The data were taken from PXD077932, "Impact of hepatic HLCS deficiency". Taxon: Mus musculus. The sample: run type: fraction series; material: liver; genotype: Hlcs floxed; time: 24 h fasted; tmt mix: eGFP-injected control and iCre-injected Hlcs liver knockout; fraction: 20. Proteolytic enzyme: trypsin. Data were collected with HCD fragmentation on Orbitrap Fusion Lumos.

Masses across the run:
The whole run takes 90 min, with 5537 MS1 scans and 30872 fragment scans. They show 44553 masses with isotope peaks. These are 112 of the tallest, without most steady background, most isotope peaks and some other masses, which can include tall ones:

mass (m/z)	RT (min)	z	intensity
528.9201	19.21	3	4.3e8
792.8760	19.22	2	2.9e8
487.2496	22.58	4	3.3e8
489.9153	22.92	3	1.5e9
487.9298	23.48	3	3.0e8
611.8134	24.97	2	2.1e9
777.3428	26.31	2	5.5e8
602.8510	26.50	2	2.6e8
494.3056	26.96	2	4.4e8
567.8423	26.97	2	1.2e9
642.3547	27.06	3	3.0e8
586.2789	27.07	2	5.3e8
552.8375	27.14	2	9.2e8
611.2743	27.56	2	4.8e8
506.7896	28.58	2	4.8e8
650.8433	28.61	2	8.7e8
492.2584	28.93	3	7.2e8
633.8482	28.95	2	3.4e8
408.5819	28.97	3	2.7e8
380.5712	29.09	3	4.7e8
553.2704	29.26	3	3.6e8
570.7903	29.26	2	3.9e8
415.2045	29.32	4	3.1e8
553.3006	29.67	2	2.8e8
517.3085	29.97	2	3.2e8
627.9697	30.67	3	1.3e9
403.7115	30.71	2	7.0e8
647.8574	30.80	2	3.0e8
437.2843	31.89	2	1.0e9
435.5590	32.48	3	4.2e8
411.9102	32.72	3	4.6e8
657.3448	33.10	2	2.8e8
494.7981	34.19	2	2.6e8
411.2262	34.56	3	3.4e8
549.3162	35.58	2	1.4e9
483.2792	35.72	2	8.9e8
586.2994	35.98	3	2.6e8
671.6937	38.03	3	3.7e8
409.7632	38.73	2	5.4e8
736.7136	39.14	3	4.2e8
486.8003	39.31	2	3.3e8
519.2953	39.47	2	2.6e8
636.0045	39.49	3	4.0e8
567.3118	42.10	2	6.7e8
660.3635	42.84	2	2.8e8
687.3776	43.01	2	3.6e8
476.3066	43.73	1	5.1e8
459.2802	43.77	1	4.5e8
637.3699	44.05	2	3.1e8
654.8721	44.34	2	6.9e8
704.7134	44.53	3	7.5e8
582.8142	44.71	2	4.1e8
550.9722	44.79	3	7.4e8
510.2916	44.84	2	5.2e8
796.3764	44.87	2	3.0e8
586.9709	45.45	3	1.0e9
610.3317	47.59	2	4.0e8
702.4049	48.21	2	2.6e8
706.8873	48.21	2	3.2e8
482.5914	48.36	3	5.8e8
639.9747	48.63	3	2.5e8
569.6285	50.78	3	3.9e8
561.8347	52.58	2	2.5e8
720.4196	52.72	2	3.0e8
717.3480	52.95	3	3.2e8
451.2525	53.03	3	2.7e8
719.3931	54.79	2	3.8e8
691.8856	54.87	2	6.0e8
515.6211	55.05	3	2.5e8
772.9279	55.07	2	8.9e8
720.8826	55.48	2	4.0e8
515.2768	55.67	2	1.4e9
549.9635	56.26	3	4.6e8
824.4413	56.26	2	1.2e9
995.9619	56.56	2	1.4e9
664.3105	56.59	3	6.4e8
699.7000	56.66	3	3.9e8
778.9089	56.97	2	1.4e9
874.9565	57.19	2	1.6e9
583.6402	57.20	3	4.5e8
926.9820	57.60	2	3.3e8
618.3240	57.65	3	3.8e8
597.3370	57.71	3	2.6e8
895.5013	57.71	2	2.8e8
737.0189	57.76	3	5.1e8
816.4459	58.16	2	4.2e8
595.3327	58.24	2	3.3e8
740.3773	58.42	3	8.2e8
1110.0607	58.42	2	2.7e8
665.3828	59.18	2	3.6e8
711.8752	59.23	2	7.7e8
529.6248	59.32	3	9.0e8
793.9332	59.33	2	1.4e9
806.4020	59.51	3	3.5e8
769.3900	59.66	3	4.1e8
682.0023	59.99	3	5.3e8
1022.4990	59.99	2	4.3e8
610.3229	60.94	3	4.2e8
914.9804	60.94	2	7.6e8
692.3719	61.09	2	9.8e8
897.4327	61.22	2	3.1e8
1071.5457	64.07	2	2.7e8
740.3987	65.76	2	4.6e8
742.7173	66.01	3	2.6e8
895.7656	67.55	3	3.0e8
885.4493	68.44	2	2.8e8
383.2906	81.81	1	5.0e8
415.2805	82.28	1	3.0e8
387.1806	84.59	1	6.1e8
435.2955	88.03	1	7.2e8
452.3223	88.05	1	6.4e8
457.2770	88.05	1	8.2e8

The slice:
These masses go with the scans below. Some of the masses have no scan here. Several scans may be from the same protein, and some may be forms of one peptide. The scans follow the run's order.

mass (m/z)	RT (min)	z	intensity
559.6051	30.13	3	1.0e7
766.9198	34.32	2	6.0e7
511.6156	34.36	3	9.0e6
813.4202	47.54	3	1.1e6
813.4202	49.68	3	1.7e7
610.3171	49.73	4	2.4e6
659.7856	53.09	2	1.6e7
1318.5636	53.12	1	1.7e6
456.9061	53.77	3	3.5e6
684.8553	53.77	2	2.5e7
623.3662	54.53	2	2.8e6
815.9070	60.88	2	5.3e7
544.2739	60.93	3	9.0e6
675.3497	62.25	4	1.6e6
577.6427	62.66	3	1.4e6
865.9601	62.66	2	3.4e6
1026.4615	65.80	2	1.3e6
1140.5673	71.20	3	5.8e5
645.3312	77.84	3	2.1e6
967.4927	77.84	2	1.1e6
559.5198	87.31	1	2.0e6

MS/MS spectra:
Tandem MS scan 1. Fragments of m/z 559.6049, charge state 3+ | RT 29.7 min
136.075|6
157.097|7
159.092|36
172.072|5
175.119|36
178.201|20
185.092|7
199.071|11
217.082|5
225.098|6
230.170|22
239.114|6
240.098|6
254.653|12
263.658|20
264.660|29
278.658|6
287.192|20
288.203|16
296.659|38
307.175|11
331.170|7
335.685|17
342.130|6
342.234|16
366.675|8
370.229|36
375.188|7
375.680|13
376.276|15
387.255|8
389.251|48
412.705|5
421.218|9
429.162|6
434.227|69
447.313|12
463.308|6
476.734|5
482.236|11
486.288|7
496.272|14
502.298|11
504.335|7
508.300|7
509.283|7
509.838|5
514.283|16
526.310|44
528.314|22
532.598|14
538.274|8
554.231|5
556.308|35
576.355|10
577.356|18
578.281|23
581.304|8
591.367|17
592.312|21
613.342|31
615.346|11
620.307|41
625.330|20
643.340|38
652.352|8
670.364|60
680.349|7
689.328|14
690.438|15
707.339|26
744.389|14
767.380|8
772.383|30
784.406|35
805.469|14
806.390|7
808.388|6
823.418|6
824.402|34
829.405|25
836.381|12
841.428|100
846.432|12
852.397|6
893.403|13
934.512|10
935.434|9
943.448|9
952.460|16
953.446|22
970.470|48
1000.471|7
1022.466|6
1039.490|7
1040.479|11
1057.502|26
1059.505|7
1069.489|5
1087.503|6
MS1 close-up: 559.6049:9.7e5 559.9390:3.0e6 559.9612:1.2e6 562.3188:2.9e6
Fragment ions: y1 (175.119); y2 (288.203); y3 (389.251); y4 (526.310); y4 2+ (263.658); y5 (613.342); y5 2+ (307.175); y6 (670.364); y6 2+ (335.685); y7 (784.406); y8 (841.428); y8 2+ (421.218); y9 (970.470); y10 (1057.502); b1 (287.192); b2 (434.227); b3 (620.307); b4 (707.339); b5 (836.381); b6 (893.403); y4-H2O (508.300); y4-NH3 (509.283); y4-H2O 2+ (254.653); y6-H2O (652.352); y7-NH3 (767.380); y8-H2O (823.418); y8-NH3 (824.402); y8-NH3 2+ (412.705); y9-H2O (952.460); y9-NH3 (953.446); y9-H2O 2+ (476.734); y10-H2O (1039.490); y10-NH3 (1040.479); b2-CH4SO (370.229); b3-CH4SO (556.308); b4-CH4SO (643.340); b4-H2O (689.328); b5-CH4SO (772.383); b6-CH4SO (829.405); b7-CH4SO (943.448); b8-CH4SO (1000.471); b9-CH4SO (1087.503); a3 (592.312); a5 (808.388); parent-CH4SO 3+ (538.274); internal GN (172.072); internal SE-H2O (199.071); internal SE (217.082); internal SH (225.098); internal HT (239.114); W immonium (159.092); whole tag (230.170)
Candidate sequences:
1. (tmt)-GM(ox)WSEGNGSHTIR (very strong, 99%)
Protein: Staphylococcal nuclease domain-containing protein 1 (Snd1, Q78PY7)

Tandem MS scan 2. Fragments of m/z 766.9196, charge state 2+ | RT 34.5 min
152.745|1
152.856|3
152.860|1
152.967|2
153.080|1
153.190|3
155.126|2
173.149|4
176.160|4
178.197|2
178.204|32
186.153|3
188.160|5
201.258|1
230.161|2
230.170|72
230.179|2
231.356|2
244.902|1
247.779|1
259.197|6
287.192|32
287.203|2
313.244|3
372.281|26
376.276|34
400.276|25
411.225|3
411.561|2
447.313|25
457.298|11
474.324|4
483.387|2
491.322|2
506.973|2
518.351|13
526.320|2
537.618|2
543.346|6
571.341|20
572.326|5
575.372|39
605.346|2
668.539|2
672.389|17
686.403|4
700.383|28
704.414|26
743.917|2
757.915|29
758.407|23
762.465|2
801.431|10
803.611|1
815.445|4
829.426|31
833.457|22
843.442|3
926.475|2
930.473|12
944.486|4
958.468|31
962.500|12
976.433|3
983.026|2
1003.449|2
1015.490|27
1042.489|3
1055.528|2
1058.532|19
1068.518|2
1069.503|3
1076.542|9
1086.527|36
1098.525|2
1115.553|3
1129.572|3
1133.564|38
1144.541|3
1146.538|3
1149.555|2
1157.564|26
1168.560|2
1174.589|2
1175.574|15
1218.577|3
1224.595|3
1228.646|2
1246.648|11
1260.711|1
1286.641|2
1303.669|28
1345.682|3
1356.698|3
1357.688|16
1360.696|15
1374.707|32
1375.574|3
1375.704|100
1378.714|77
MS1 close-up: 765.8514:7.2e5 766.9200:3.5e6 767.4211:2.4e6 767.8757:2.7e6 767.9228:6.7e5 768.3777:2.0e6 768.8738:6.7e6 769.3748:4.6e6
Fragment ions: y1 (376.276); y2 (447.313); y3 (518.351); y4 (575.372); y5 (704.414); y6 (833.457); y7 (962.500); y8 (1076.542); y9 (1133.564); y10 (1246.648); b1 (287.192); b2 (400.276); b3 (457.298); b4 (571.341); b5 (700.383); b6 (829.426); b7 (958.468); b8 (1015.490); b9 (1086.527); b10 (1157.564); y5-H2O (686.403); y6-H2O (815.445); y7-H2O (944.486); y8-H2O (1058.532); y9-H2O (1115.553); y10-H2O (1228.646); b9-H2O (1068.518); b9-NH3 (1069.503); a1 (259.197); a2 (372.281); a4 (543.346); a5 (672.389); a6 (801.431); a7 (930.473); a10 (1129.572); parent-H2O 2+ (757.915); parent-NH3 2+ (758.407); whole tag (230.170)
Candidate sequences:
1. (tmt)-GIGNEEEGAAK(tmt) (very strong, 99%)
Protein: Interferon-inducible GTPase 1 (Iigp1, Q9QZ85)

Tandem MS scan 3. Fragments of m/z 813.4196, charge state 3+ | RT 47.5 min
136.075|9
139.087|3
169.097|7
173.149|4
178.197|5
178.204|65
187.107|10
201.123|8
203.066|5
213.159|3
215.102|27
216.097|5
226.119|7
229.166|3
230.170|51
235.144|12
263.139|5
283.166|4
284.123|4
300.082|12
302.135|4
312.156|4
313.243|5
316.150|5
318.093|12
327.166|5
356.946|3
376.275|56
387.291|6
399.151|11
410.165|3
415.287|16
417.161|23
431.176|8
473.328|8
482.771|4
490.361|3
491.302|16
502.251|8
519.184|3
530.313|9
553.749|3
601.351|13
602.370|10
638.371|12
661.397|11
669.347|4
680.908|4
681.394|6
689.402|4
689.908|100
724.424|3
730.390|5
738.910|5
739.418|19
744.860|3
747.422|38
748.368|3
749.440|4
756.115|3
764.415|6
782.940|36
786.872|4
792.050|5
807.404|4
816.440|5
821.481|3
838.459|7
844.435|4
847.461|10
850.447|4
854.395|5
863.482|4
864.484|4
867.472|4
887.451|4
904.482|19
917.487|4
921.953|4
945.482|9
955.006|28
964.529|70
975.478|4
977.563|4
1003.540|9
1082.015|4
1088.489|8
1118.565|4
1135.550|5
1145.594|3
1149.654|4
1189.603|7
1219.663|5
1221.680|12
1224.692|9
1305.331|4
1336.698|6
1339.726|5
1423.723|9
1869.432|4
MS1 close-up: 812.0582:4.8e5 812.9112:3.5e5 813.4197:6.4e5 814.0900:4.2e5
Fragment ions: y1 (376.275); y2 (491.302); y3 (638.371); y4 (739.418); y5 (867.472); y6 (964.529); y6 2+ (482.771); y7 2+ (661.397); y8 2+ (689.908); y9 2+ (747.422); y10 2+ (782.940); y11 2+ (847.461); y12 2+ (904.482); y13 2+ (955.006); b2 (215.102); b3 (302.135); b4 (417.161); y5-NH3 (850.447); y8-H2O 2+ (680.908); y8-NH3 2+ (681.394); y9-NH3 2+ (738.910); y11-H2O 2+ (838.459); b3-H2O (284.123); b4-H2O (399.151); a2 (187.107); internal DS (203.066); internal TN (216.097); internal PQ (226.119); internal DSD-H2O (300.082); internal SDI (316.150); internal DSD (318.093); internal PQT (327.166); internal GK(tmt)-CO (387.291); internal GK(tmt) (415.287); internal DSDI (431.176); internal DGK(tmt) (530.313); internal ADGK(tmt) (601.351); whole tag (230.170)
Candidate sequences:
1. VDSDITNEADGK(tmt)PQTFDK(tmt) (very strong, 99%)
Protein: Interferon-inducible GTPase 1 (Iigp1, Q9QZ85)

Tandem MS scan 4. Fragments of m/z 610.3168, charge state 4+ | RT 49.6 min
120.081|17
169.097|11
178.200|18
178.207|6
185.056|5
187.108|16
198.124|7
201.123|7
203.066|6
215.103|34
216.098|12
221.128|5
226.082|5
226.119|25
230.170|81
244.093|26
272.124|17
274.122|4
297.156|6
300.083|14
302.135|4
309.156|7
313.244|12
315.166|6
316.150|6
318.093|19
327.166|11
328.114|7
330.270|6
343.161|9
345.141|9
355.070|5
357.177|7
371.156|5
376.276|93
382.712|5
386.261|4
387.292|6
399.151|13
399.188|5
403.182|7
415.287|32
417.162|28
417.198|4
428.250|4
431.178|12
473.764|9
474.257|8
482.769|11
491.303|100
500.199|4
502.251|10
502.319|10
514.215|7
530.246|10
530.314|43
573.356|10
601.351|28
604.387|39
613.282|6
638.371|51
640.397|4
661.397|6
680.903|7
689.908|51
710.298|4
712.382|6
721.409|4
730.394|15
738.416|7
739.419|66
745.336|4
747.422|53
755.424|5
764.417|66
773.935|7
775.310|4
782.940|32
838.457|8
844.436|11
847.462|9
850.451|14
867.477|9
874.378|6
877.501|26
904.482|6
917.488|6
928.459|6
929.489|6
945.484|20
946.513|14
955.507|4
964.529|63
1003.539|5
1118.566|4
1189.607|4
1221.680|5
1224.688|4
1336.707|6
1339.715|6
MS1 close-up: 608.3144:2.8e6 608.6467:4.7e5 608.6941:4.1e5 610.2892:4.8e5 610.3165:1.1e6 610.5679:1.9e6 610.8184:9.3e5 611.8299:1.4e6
The same neutral mass as scan 3, at another charge, but 2 min later. The peaks in common include that scan's y6, y6 2+, y7 2+, y8 2+, y9 2+, y10 2+, y11 2+ and y12 2+.
Fragment ions: y1 (376.276); y2 (491.303); y3 (638.371); y4 (739.419); y5 (867.477); y6 (964.529); y6 2+ (482.769); y7 2+ (661.397); y8 2+ (689.908); y9 2+ (747.422); y10 2+ (782.940); y11 2+ (847.462); y12 2+ (904.482); b2 (215.103); b3 (302.135); b4 (417.162); b5 (530.246); b7 (745.336); b8 (874.378); y4-H2O (721.409); y5-NH3 (850.451); y6-H2O (946.513); y6-H2O 2+ (473.764); y6-NH3 2+ (474.257); y8-H2O 2+ (680.903); y9-H2O 2+ (738.416); y10-H2O 2+ (773.935); y11-H2O 2+ (838.457); b4-H2O (399.151); b6-H2O (613.282); a2 (187.108); a5 (502.251); internal DS-H2O (185.056); internal PQ-CO (198.124); internal DS (203.066); internal TN (216.098); internal NE-H2O (226.082); internal PQ (226.119); internal NE (244.093); internal DSD-H2O (300.083); internal PQT-H2O (309.156); internal SDI (316.150); internal DSD (318.093); internal PQT (327.166); internal TNE (345.141); internal GK(tmt)-CO (387.292); internal GK(tmt) (415.287); internal SDIT (417.198); internal DSDI (431.178); internal DGK(tmt) (530.314); internal ADGK(tmt) (601.351); internal GK(tmt)PQ (640.397); F immonium (120.081); whole tag (230.170)
Candidate sequences:
1. VDSDITNEADGK(tmt)PQTFDK(tmt) (very strong, 99%)
Protein: Interferon-inducible GTPase 1 (Iigp1, Q9QZ85)

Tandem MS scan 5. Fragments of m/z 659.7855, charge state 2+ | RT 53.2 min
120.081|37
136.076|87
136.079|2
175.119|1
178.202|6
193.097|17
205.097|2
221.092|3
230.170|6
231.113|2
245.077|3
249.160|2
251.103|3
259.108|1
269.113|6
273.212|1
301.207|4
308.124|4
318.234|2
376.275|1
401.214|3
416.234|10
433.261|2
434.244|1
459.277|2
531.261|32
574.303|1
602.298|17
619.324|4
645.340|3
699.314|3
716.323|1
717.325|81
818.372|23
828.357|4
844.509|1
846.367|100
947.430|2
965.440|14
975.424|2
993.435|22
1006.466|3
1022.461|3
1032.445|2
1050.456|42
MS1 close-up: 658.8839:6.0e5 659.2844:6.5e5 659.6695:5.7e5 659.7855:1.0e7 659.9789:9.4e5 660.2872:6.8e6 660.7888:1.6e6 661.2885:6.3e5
Fragment ions: y2 (269.113); b1 (301.207); b2 (416.234); b3 (531.261); b4 (602.298); b5 (717.325); b6 (846.367); b7 (993.435); b8 (1050.456); y2-H2O (251.103); y3-H2O (308.124); b5-H2O (699.314); b6-H2O (828.357); b7-H2O (975.424); b8-H2O (1032.445); a1 (273.212); a4 (574.303); a6 (818.372); a7 (965.440); a8 (1022.461); internal GY-CO (193.097); internal FG (205.097); internal GY (221.092); internal DE (245.077); F immonium (120.081); Y immonium (136.076); whole tag (230.170)
Candidate sequences:
1. (tmt)-ADDADEFGYS (very strong, 99%)
Protein: Staphylococcal nuclease domain-containing protein 1 (Snd1, Q78PY7)

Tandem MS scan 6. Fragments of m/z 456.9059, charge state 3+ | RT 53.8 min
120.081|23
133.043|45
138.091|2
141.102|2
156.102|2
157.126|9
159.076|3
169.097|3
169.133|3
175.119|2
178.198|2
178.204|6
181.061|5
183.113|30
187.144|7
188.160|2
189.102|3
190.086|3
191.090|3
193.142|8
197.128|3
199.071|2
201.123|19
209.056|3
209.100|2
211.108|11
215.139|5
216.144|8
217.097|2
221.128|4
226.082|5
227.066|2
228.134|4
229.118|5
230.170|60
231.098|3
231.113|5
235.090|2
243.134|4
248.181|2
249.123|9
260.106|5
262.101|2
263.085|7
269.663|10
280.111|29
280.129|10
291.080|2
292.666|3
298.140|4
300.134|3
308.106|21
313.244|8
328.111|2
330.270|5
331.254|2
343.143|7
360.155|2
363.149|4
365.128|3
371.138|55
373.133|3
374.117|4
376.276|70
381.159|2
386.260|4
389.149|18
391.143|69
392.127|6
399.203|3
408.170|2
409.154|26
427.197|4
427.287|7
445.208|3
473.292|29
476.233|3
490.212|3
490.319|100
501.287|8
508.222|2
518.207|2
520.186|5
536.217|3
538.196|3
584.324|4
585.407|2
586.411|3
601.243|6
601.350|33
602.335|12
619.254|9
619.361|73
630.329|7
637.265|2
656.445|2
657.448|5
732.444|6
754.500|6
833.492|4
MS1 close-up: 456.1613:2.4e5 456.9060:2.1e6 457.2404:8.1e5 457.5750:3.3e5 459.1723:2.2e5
Fragment ions: y1 (376.276); y2 (490.319); y3 (619.361); y4 (732.444); y5 (833.492); b2 (229.118); b3 (389.149); b4 (536.217); b5 (637.265); y2-NH3 (473.292); y3-H2O (601.350); y3-NH3 (602.335); b2-H2O (211.108); b3-H2O (371.138); b4-H2O (518.207); b5-H2O (619.254); a2 (201.123); a4 (508.222); internal TI-CO (187.144); internal TI-H2O (197.128); internal TI (215.139); internal FT-CO (221.128); internal FT-H2O (231.113); internal IE (243.134); internal FT (249.123); internal VC(cam) (260.106); internal C(cam)F-CO (280.111); internal C(cam)F (308.106); internal C(cam)FT-H2O (391.143); internal C(cam)FT (409.154); F immonium (120.081); C(cam) immonium (133.043); whole tag (230.170)
Candidate sequences:
1. EVC(cam)FTIENK(tmt) (very strong, 99%)
Protein: Staphylococcal nuclease domain-containing protein 1 (Snd1, Q78PY7)

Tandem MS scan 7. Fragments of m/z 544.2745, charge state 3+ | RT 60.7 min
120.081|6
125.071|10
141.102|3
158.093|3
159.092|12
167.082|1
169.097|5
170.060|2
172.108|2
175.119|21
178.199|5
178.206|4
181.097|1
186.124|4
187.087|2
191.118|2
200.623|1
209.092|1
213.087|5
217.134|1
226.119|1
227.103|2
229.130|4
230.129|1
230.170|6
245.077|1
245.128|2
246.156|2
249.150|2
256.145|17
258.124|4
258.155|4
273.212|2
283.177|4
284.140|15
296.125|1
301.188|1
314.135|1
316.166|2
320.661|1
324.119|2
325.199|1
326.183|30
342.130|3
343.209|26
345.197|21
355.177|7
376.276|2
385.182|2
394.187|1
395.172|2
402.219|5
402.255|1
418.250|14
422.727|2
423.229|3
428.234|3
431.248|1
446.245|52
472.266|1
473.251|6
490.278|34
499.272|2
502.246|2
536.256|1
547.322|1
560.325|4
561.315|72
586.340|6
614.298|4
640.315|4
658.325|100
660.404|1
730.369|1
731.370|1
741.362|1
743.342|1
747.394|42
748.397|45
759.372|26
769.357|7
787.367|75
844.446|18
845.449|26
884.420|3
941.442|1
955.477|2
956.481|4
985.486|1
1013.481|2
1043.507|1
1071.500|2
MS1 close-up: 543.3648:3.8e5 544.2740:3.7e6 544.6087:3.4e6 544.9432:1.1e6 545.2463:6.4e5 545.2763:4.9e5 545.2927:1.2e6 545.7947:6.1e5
Fragment ions: y1 (175.119); y2 (246.156); y3 (343.209); y3 2+ (172.108); y4 (490.278); y5 (561.315); y6 (747.394); y7 (844.446); y7 2+ (422.727); b1 (345.197); b2 (446.245); b4 (658.325); b5 (787.367); b6 (884.420); y1-NH3 (158.093); y2-NH3 (229.130); y3-H2O (325.199); y3-NH3 (326.183); y4-H2O (472.266); y4-NH3 (473.251); y6-NH3 (730.369); y8-H2O (955.477); y9-NH3 (1071.500); b2-H2O (428.234); b4-H2O (640.315); b5-H2O (769.357); a2 (418.250); a5 (759.372); internal PA-CO (141.102); internal PA (169.097); internal EP-H2O (209.092); internal PD (213.087); internal FP-CO (217.134); internal EP (227.103); internal WA-CO (230.129); internal DE (245.077); internal FP (245.128); internal PW-CO (256.145); internal WA (258.124); internal PW (284.140); internal TPD-H2O (296.125); internal TPD (314.135); internal AFP (316.166); internal PDE-H2O (324.119); internal PDE (342.130); internal PWA (355.177); internal PWAF (502.246); F immonium (120.081); W immonium (159.092); whole tag (230.170)
Candidate sequences:
1. (tmt)-DTPDEPWAFPAR (very strong, 99%)
Protein: Staphylococcal nuclease domain-containing protein 1 (Snd1, Q78PY7)

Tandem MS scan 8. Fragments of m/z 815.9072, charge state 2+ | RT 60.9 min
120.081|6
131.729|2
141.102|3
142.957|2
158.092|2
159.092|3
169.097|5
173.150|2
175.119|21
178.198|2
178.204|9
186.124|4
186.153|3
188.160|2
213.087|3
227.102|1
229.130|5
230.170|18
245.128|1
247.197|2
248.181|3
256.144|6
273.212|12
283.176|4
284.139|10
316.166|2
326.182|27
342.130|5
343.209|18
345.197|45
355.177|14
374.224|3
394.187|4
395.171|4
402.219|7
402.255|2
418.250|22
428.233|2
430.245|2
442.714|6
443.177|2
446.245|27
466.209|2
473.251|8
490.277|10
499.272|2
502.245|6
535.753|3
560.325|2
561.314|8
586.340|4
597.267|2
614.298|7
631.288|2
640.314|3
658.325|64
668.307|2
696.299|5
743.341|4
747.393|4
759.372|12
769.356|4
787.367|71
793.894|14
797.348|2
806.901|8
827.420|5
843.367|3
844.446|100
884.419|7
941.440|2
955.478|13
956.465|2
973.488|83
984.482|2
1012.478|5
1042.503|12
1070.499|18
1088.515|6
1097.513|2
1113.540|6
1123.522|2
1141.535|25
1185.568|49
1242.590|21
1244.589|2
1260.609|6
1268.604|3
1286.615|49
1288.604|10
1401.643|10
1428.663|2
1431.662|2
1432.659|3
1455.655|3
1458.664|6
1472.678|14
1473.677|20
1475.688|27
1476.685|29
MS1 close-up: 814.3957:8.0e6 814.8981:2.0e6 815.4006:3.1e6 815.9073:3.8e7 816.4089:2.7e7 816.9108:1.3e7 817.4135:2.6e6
Same neutral mass as scan 7, in a different charge state and at about the same time. Recurring here: that scan's b5, b6, y1, y3, y4, y5, y6 and y7.
Fragment ions: y1 (175.119); y3 (343.209); y4 (490.277); y5 (561.314); y6 (747.393); y7 (844.446); y8 (973.488); y9 (1088.515); y10 (1185.568); y11 (1286.615); b1 (345.197); b2 (446.245); b4 (658.325); b5 (787.367); b6 (884.419); b7 (1070.499); b8 (1141.535); b9 (1288.604); y1-NH3 (158.092); y2-NH3 (229.130); y3-NH3 (326.182); y4-NH3 (473.251); y7-NH3 (827.420); y8-H2O (955.478); y8-NH3 (956.465); y9-H2O 2+ (535.753); y11-H2O (1268.604); b2-H2O (428.233); b4-H2O (640.314); b5-H2O (769.356); b8-H2O (1123.522); a2 (418.250); a5 (759.372); a7 (1042.503); a8 (1113.540); a9 (1260.609); parent-H2O 2+ (806.901); internal PA-CO (141.102); internal PA (169.097); internal PD (213.087); internal EP (227.102); internal FP (245.128); internal PW-CO (256.144); internal PW (284.139); internal AFP (316.166); internal PDE (342.130); internal PWA (355.177); internal TPDE (443.177); internal PWAF (502.245); internal PDEPWA (696.299); F immonium (120.081); W immonium (159.092); whole tag (230.170)
Candidate sequences:
1. (tmt)-DTPDEPWAFPAR (very strong, 99%)
Protein: Staphylococcal nuclease domain-containing protein 1 (Snd1, Q78PY7)

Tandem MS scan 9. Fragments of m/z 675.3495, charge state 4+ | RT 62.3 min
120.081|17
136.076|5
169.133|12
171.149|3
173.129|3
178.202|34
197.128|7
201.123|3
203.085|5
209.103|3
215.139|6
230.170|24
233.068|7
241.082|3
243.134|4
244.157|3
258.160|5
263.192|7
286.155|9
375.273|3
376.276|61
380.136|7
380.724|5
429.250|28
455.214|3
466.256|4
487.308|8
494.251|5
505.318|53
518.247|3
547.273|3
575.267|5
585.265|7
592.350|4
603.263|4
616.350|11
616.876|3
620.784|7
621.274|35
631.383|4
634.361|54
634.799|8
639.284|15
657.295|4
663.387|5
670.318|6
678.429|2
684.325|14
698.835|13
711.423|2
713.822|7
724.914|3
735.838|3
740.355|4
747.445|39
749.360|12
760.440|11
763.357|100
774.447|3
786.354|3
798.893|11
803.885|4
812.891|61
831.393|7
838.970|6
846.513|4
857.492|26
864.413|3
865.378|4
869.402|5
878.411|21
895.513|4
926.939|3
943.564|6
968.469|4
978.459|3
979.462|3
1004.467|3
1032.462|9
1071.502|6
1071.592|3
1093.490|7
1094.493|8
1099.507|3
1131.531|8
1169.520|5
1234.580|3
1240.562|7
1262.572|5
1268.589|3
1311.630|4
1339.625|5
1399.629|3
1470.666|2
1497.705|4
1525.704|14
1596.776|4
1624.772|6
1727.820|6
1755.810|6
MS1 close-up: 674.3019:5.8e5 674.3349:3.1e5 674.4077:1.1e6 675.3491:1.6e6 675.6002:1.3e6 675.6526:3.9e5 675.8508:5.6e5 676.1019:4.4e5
Fragment ions: y1 (376.276); y2 (505.318); y3 (634.361); y4 (747.445); y5 (846.513); y6 (943.564); b2 (286.155); b4 (494.251); b6 (786.354); b8 (1071.502); b11 2+ (698.835); b12 (1525.704); b12 2+ (763.357); b13 (1624.772); b13 2+ (812.891); b14 (1755.810); b14 2+ (878.411); b15 2+ (926.939); y2-H2O (487.308); y2-H2O 2+ (244.157); y3-H2O (616.350); b13-H2O 2+ (803.885); b14-H2O 2+ (869.402); a2 (258.160); a4 (466.256); a12 (1497.705); a13 (1596.776); a14 (1727.820); internal PV-CO (169.133); internal PV (197.128); internal AH (209.103); internal LE-CO (215.139); internal LE (243.134); internal PVEE (455.214); Y immonium (136.076); whole tag (230.170)
Candidate sequences:
1. VWAHYEERPVEEVMPVLEEK(tmt) (very strong, 99%)
Protein: Staphylococcal nuclease domain-containing protein 1 (Snd1, Q78PY7)

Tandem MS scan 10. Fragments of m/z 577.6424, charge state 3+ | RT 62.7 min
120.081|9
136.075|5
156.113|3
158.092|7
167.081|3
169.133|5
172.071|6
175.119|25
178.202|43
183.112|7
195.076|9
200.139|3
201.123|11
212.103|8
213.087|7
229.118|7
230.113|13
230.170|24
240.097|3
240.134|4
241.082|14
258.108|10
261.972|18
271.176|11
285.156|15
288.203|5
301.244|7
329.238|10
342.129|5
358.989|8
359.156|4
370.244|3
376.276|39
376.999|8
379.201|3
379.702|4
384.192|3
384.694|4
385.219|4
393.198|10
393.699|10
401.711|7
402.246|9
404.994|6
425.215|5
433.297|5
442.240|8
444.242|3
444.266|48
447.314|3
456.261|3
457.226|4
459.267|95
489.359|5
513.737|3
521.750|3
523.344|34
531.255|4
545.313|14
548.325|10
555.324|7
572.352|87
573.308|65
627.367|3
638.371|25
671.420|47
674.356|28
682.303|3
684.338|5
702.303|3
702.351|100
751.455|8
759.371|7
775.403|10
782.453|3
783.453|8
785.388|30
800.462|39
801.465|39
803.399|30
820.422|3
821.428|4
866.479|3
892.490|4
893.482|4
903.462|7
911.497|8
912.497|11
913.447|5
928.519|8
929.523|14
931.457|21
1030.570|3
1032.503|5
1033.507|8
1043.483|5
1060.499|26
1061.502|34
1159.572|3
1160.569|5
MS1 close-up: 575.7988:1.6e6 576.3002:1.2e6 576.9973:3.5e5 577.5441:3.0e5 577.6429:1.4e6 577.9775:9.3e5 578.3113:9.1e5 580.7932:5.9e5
Fragment ions: y1 (175.119); y2 (288.203); y3 (402.246); y4 (459.267); y5 (572.352); y6 (671.420); y7 (800.462); y8 (928.519); b1 (329.238); b2 (444.266); b3 (573.308); b4 (702.351); b5 (803.399); b6 (931.457); b7 (1060.499); b8 (1159.572); y1-NH3 (158.092); y2-NH3 (271.176); y3-NH3 (385.219); y4-NH3 (442.240); y5-NH3 (555.324); y7-H2O (782.453); y8-NH3 (911.497); b4-H2O (684.338); b5-H2O (785.388); b6-H2O (913.447); a1 (301.244); a3 (545.313); a4 (674.356); a5 (775.403); a6 (903.462); a7 (1032.503); internal GN (172.071); internal EV-CO (201.123); internal TQ-H2O (212.103); internal EV (229.118); internal TQ (230.113); internal QE-H2O (240.097); internal QE (258.108); internal LGN (285.156); internal ETQ (359.156); whole tag (230.170); y7 isotope (801.465); b7 isotope (1061.502)
Candidate sequences:
1. (tmt)-VDEETQEVLGNLR (very strong, 99%)
Protein: 45 kDa calcium-binding protein (Sdf4, Q61112)

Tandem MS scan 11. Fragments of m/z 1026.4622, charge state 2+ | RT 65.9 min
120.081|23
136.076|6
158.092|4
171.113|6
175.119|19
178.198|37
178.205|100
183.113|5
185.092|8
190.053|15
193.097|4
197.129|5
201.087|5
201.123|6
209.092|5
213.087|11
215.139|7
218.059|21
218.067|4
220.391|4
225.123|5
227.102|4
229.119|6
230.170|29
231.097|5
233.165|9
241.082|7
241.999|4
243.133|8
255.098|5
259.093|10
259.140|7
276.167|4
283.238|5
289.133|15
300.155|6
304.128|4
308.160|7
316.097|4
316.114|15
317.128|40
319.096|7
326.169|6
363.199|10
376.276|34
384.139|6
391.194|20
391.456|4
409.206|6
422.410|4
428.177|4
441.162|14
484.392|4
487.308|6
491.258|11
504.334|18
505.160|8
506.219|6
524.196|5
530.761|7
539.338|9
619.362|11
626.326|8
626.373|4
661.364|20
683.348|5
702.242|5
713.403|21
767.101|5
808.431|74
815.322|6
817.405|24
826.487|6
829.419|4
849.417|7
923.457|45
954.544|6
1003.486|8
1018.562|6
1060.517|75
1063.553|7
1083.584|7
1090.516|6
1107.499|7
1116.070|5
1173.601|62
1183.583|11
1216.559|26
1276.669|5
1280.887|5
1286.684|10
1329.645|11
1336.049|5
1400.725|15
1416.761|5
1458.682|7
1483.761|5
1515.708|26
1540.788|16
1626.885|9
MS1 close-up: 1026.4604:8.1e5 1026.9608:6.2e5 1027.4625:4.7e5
Fragment ions: y1 (175.119); y2 (276.167); y3 (363.199); y4 (491.258); y6 (661.364); y7 (808.431); y8 (923.457); y9 (1060.517); y9 2+ (530.761); y10 (1173.601); y11 (1286.684); y12 (1400.725); b1 (190.053); b2 (319.096); b4 (505.160); y1-NH3 (158.092); y2-NH3 (259.140); y13-CH4SO (1483.761); y14-CH4SO (1540.788); b2-CH4SO (255.098); b3-CH4SO (384.139); b4-CH4SO (441.162); b6-CH4SO (702.242); b7-CH4SO (815.322); internal EEG (316.114); F immonium (120.081)
Candidate sequences:
1. (ac)-M(ox)EEGM(ox)NILHDFGIQSTR (very strong, 99%)
Protein: Glucose-6-phosphatase catalytic subunit 1 (G6pc1, P35576)

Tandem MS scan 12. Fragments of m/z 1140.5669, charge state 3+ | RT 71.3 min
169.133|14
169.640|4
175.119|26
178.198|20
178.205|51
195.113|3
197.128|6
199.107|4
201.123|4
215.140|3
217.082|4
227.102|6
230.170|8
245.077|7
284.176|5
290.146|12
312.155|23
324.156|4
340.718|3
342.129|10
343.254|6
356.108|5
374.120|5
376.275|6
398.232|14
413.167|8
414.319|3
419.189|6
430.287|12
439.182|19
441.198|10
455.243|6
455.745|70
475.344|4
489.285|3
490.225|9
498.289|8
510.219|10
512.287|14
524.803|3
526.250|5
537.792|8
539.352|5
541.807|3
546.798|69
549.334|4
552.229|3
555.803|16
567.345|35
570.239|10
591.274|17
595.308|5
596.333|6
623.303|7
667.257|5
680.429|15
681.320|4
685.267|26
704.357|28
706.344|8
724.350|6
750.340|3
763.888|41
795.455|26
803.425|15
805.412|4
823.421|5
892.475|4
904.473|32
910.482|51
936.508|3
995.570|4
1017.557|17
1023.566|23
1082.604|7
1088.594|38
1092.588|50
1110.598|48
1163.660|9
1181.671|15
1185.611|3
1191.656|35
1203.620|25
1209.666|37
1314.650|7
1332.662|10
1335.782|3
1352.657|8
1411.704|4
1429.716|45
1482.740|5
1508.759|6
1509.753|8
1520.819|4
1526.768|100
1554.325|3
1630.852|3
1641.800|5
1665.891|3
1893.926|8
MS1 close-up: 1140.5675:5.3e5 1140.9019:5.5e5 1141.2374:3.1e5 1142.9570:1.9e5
Fragment ions: y1 (175.119); y2 (290.146); y3 (419.189); y4 (490.225); y5 (591.274); y6 (704.357); y7 (803.425); y8 (904.473); y9 (1017.557); y10 (1088.594); y11 (1203.620); y12 (1332.662); y13 (1429.716); y14 (1526.768); y14 2+ (763.888); y15 (1641.800); b1 (343.254); b2 (430.287); b3 (567.345); b3 2+ (284.176); b4 (680.429); b4 2+ (340.718); b5 (795.455); b5 2+ (398.232); b6 (910.482); b6 2+ (455.745); b7 (1023.566); b7 2+ (512.287); b8 (1110.598); b8 2+ (555.803); b9 (1209.666); b12 (1520.819); b15 (1893.926); y11-H2O (1185.611); y12-H2O (1314.650); y13-H2O (1411.704); y14-H2O (1508.759); y14-NH3 (1509.753); b3-H2O (549.334); b6-H2O (892.475); b8-H2O (1092.588); b8-H2O 2+ (546.798); b9-H2O (1191.656); b9-H2O 2+ (596.333); a3 (539.352); a7 (995.570); a8 (1082.604); a9 (1181.671); internal VP-CO (169.133); internal PP (195.113); internal VP (197.128); internal PE-CO (199.107); internal LS (201.123); internal LT (215.140); internal DE-CO (217.082); internal PE (227.102); internal DE (245.077); internal PVD (312.155); internal PPE (324.156); internal EDP (342.129); internal DEE-H2O (356.108); internal DEE (374.120); internal PEDA (413.167); internal EDPP (439.182); internal PVDE (441.198); internal PPEDA (510.219); internal PEDAL (526.250); internal PVDEE (570.239); internal PPEDAL (623.303); internal PVDEED (685.267); whole tag (230.170)
Candidate sequences:
1. (tmt)-ISHLDDLSVPVDEEDPPEDALTVLTAEDR (very strong, 99%)
Protein: Pseudouridylate synthase 7 homolog (Pus7, Q91VU7)

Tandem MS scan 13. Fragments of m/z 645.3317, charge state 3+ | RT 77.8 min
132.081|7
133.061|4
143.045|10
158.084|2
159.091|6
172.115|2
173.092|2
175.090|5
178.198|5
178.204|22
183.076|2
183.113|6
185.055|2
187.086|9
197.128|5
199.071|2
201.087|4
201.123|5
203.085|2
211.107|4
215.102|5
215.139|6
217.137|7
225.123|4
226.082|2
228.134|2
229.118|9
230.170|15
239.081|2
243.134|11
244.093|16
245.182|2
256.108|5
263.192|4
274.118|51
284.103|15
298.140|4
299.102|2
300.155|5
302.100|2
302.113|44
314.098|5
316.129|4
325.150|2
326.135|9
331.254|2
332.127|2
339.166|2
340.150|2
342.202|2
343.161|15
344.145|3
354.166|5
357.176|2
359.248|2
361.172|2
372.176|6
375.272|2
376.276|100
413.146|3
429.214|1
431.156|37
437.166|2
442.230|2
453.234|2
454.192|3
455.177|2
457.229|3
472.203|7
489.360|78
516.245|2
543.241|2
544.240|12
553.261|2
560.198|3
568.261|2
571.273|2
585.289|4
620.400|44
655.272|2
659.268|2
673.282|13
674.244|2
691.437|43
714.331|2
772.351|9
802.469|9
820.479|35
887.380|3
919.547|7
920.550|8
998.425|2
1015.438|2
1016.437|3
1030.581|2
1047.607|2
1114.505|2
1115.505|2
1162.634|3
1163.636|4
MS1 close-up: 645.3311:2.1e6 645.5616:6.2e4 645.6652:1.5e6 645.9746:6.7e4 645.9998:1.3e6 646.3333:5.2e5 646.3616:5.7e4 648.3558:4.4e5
Fragment ions: y1 (376.276); y2 (489.360); y2 2+ (245.182); y3 (620.400); y4 (691.437); y5 (820.479); y6 (919.547); y7 (1047.607); y8 (1162.634); b2 (302.113); b3 (431.156); b4 (544.240); b5 (673.282); b6 (772.351); b7 (887.380); b8 (1015.438); b9 (1114.505); y1-NH3 (359.248); y5-H2O (802.469); y7-NH3 (1030.581); b2-H2O (284.103); b3-H2O (413.146); b5-H2O (655.272); a2 (274.118); a4 (516.245); internal EA-CO (173.092); internal AM-CO (175.090); internal EA-H2O (183.076); internal EA (201.087); internal EV-CO (201.123); internal AM (203.085); internal EV-H2O (211.107); internal VD (215.102); internal EI-CO (215.139); internal EI-H2O (225.123); internal QV (228.134); internal EV (229.118); internal EI (243.134); internal DQ (244.093); internal VEA (300.155); internal WE (316.129); internal EVD-H2O (326.135); internal EAM (332.127); internal QVE-H2O (339.166); internal IEV (342.202); internal VDQ (343.161); internal EVD (344.145); internal EIE-H2O (354.166); internal QVE (357.176); internal EIE (372.176); internal WEI (429.214); internal VDQV (442.230); internal IEVD (457.229); internal EVDQ (472.203); W immonium (159.091); whole tag (230.170); y6 isotope (920.550); y8 isotope (1163.636)
Candidate sequences:
1. DWEIEVDQVEAMIK(tmt) (very strong, 99%)
Protein: Interferon-inducible GTPase 1 (Iigp1, Q9QZ85)

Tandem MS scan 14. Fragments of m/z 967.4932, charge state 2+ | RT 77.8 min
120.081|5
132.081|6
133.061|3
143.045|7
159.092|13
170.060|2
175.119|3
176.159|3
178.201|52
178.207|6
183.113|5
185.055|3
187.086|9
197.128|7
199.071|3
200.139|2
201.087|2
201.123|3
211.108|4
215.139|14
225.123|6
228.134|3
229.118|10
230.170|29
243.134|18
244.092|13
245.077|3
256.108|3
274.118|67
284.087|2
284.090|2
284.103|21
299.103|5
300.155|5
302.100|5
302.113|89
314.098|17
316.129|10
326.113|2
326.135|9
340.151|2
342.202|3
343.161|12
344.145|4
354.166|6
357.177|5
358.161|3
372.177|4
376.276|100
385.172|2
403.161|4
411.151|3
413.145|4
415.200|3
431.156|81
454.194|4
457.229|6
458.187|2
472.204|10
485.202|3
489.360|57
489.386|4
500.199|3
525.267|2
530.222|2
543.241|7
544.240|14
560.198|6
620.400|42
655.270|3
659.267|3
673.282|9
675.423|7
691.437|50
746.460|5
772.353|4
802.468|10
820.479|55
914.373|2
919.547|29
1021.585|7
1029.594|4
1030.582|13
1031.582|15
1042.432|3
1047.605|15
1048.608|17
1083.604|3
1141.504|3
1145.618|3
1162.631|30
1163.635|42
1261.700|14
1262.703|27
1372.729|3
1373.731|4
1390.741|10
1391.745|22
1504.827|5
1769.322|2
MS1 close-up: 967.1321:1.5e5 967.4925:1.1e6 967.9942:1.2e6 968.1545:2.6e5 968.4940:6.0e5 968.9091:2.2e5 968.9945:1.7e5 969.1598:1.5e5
Same neutral mass as scan 13, at another charge and at about the same time. The peaks in common include that scan's y1, y2, y3, y4, y5, y6, y7 and y8.
Fragment ions: y1 (376.276); y2 (489.360); y3 (620.400); y4 (691.437); y5 (820.479); y6 (919.547); y7 (1047.605); y8 (1162.631); y9 (1261.700); y10 (1390.741); b2 (302.113); b3 (431.156); b4 (544.240); b5 (673.282); b6 (772.353); y5-H2O (802.468); y7-H2O (1029.594); y7-NH3 (1030.582); y10-H2O (1372.729); b2-H2O (284.103); b3-H2O (413.145); b5-H2O (655.270); a2 (274.118); a3 (403.161); internal QV-CO (200.139); internal EA (201.087); internal EV-CO (201.123); internal EV-H2O (211.108); internal EI-CO (215.139); internal EI-H2O (225.123); internal QV (228.134); internal EV (229.118); internal EI (243.134); internal DQ (244.092); internal VEA (300.155); internal WE (316.129); internal EVD-H2O (326.135); internal IEV (342.202); internal VDQ (343.161); internal EVD (344.145); internal EIE-H2O (354.166); internal QVE (357.177); internal EIE (372.177); internal IEVD (457.229); internal EVDQ (472.204); W immonium (159.092); whole tag (230.170); y7-NH3 isotope (1031.582); y7 isotope (1048.608); y8 isotope (1163.635); y10-H2O isotope (1373.731)
Candidate sequences:
1. DWEIEVDQVEAMIK(tmt) (very strong, 99%)
Protein: Interferon-inducible GTPase 1 (Iigp1, Q9QZ85)

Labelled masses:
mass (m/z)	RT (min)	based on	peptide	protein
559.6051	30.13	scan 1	(tmt)-GM(ox)WSEGNGSHTIR	Snd1
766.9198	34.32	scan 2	(tmt)-GIGNEEEGAAK(tmt)	Iigp1
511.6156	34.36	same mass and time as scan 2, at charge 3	(tmt)-GIGNEEEGAAK(tmt)	Iigp1
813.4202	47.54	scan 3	VDSDITNEADGK(tmt)PQTFDK(tmt)	Iigp1
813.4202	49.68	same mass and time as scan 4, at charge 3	VDSDITNEADGK(tmt)PQTFDK(tmt)	Iigp1
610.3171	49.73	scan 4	VDSDITNEADGK(tmt)PQTFDK(tmt)	Iigp1
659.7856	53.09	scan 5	(tmt)-ADDADEFGYS	Snd1
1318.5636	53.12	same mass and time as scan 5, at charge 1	(tmt)-ADDADEFGYS	Snd1
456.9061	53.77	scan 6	EVC(cam)FTIENK(tmt)	Snd1
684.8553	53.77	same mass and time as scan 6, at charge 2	EVC(cam)FTIENK(tmt)	Snd1
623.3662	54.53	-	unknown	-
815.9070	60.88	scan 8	(tmt)-DTPDEPWAFPAR	Snd1
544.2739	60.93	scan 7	(tmt)-DTPDEPWAFPAR	Snd1
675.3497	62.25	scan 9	VWAHYEERPVEEVMPVLEEK(tmt)	Snd1
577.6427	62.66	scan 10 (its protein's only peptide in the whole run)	(tmt)-VDEETQEVLGNLR	Sdf4 (rests on one peptide)
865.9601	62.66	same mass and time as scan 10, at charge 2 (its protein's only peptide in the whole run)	(tmt)-VDEETQEVLGNLR	Sdf4 (rests on one peptide)
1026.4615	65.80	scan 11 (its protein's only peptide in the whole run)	(ac)-M(ox)EEGM(ox)NILHDFGIQSTR	G6pc1 (rests on one peptide)
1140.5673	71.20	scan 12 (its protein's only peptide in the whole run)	(tmt)-ISHLDDLSVPVDEEDPPEDALTVLTAEDR	Pus7 (rests on one peptide)
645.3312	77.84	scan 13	DWEIEVDQVEAMIK(tmt)	Iigp1
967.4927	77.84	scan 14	DWEIEVDQVEAMIK(tmt)	Iigp1
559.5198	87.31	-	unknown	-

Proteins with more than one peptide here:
- Scans 1, 5, 6, 7, 8 and 9: 5 peptides of Staphylococcal nuclease domain-containing protein 1 (Snd1, Q78PY7). These scans cover residues 72-83, 94-102, 162-174, 657-676 and 900-909 of its 910 residues.
- Scans 2, 3, 4, 13 and 14: 3 peptides of Interferon-inducible GTPase 1 (Iigp1, Q9QZ85). These scans cover residues 91-101, 185-202 and 333-346 of its 413 residues.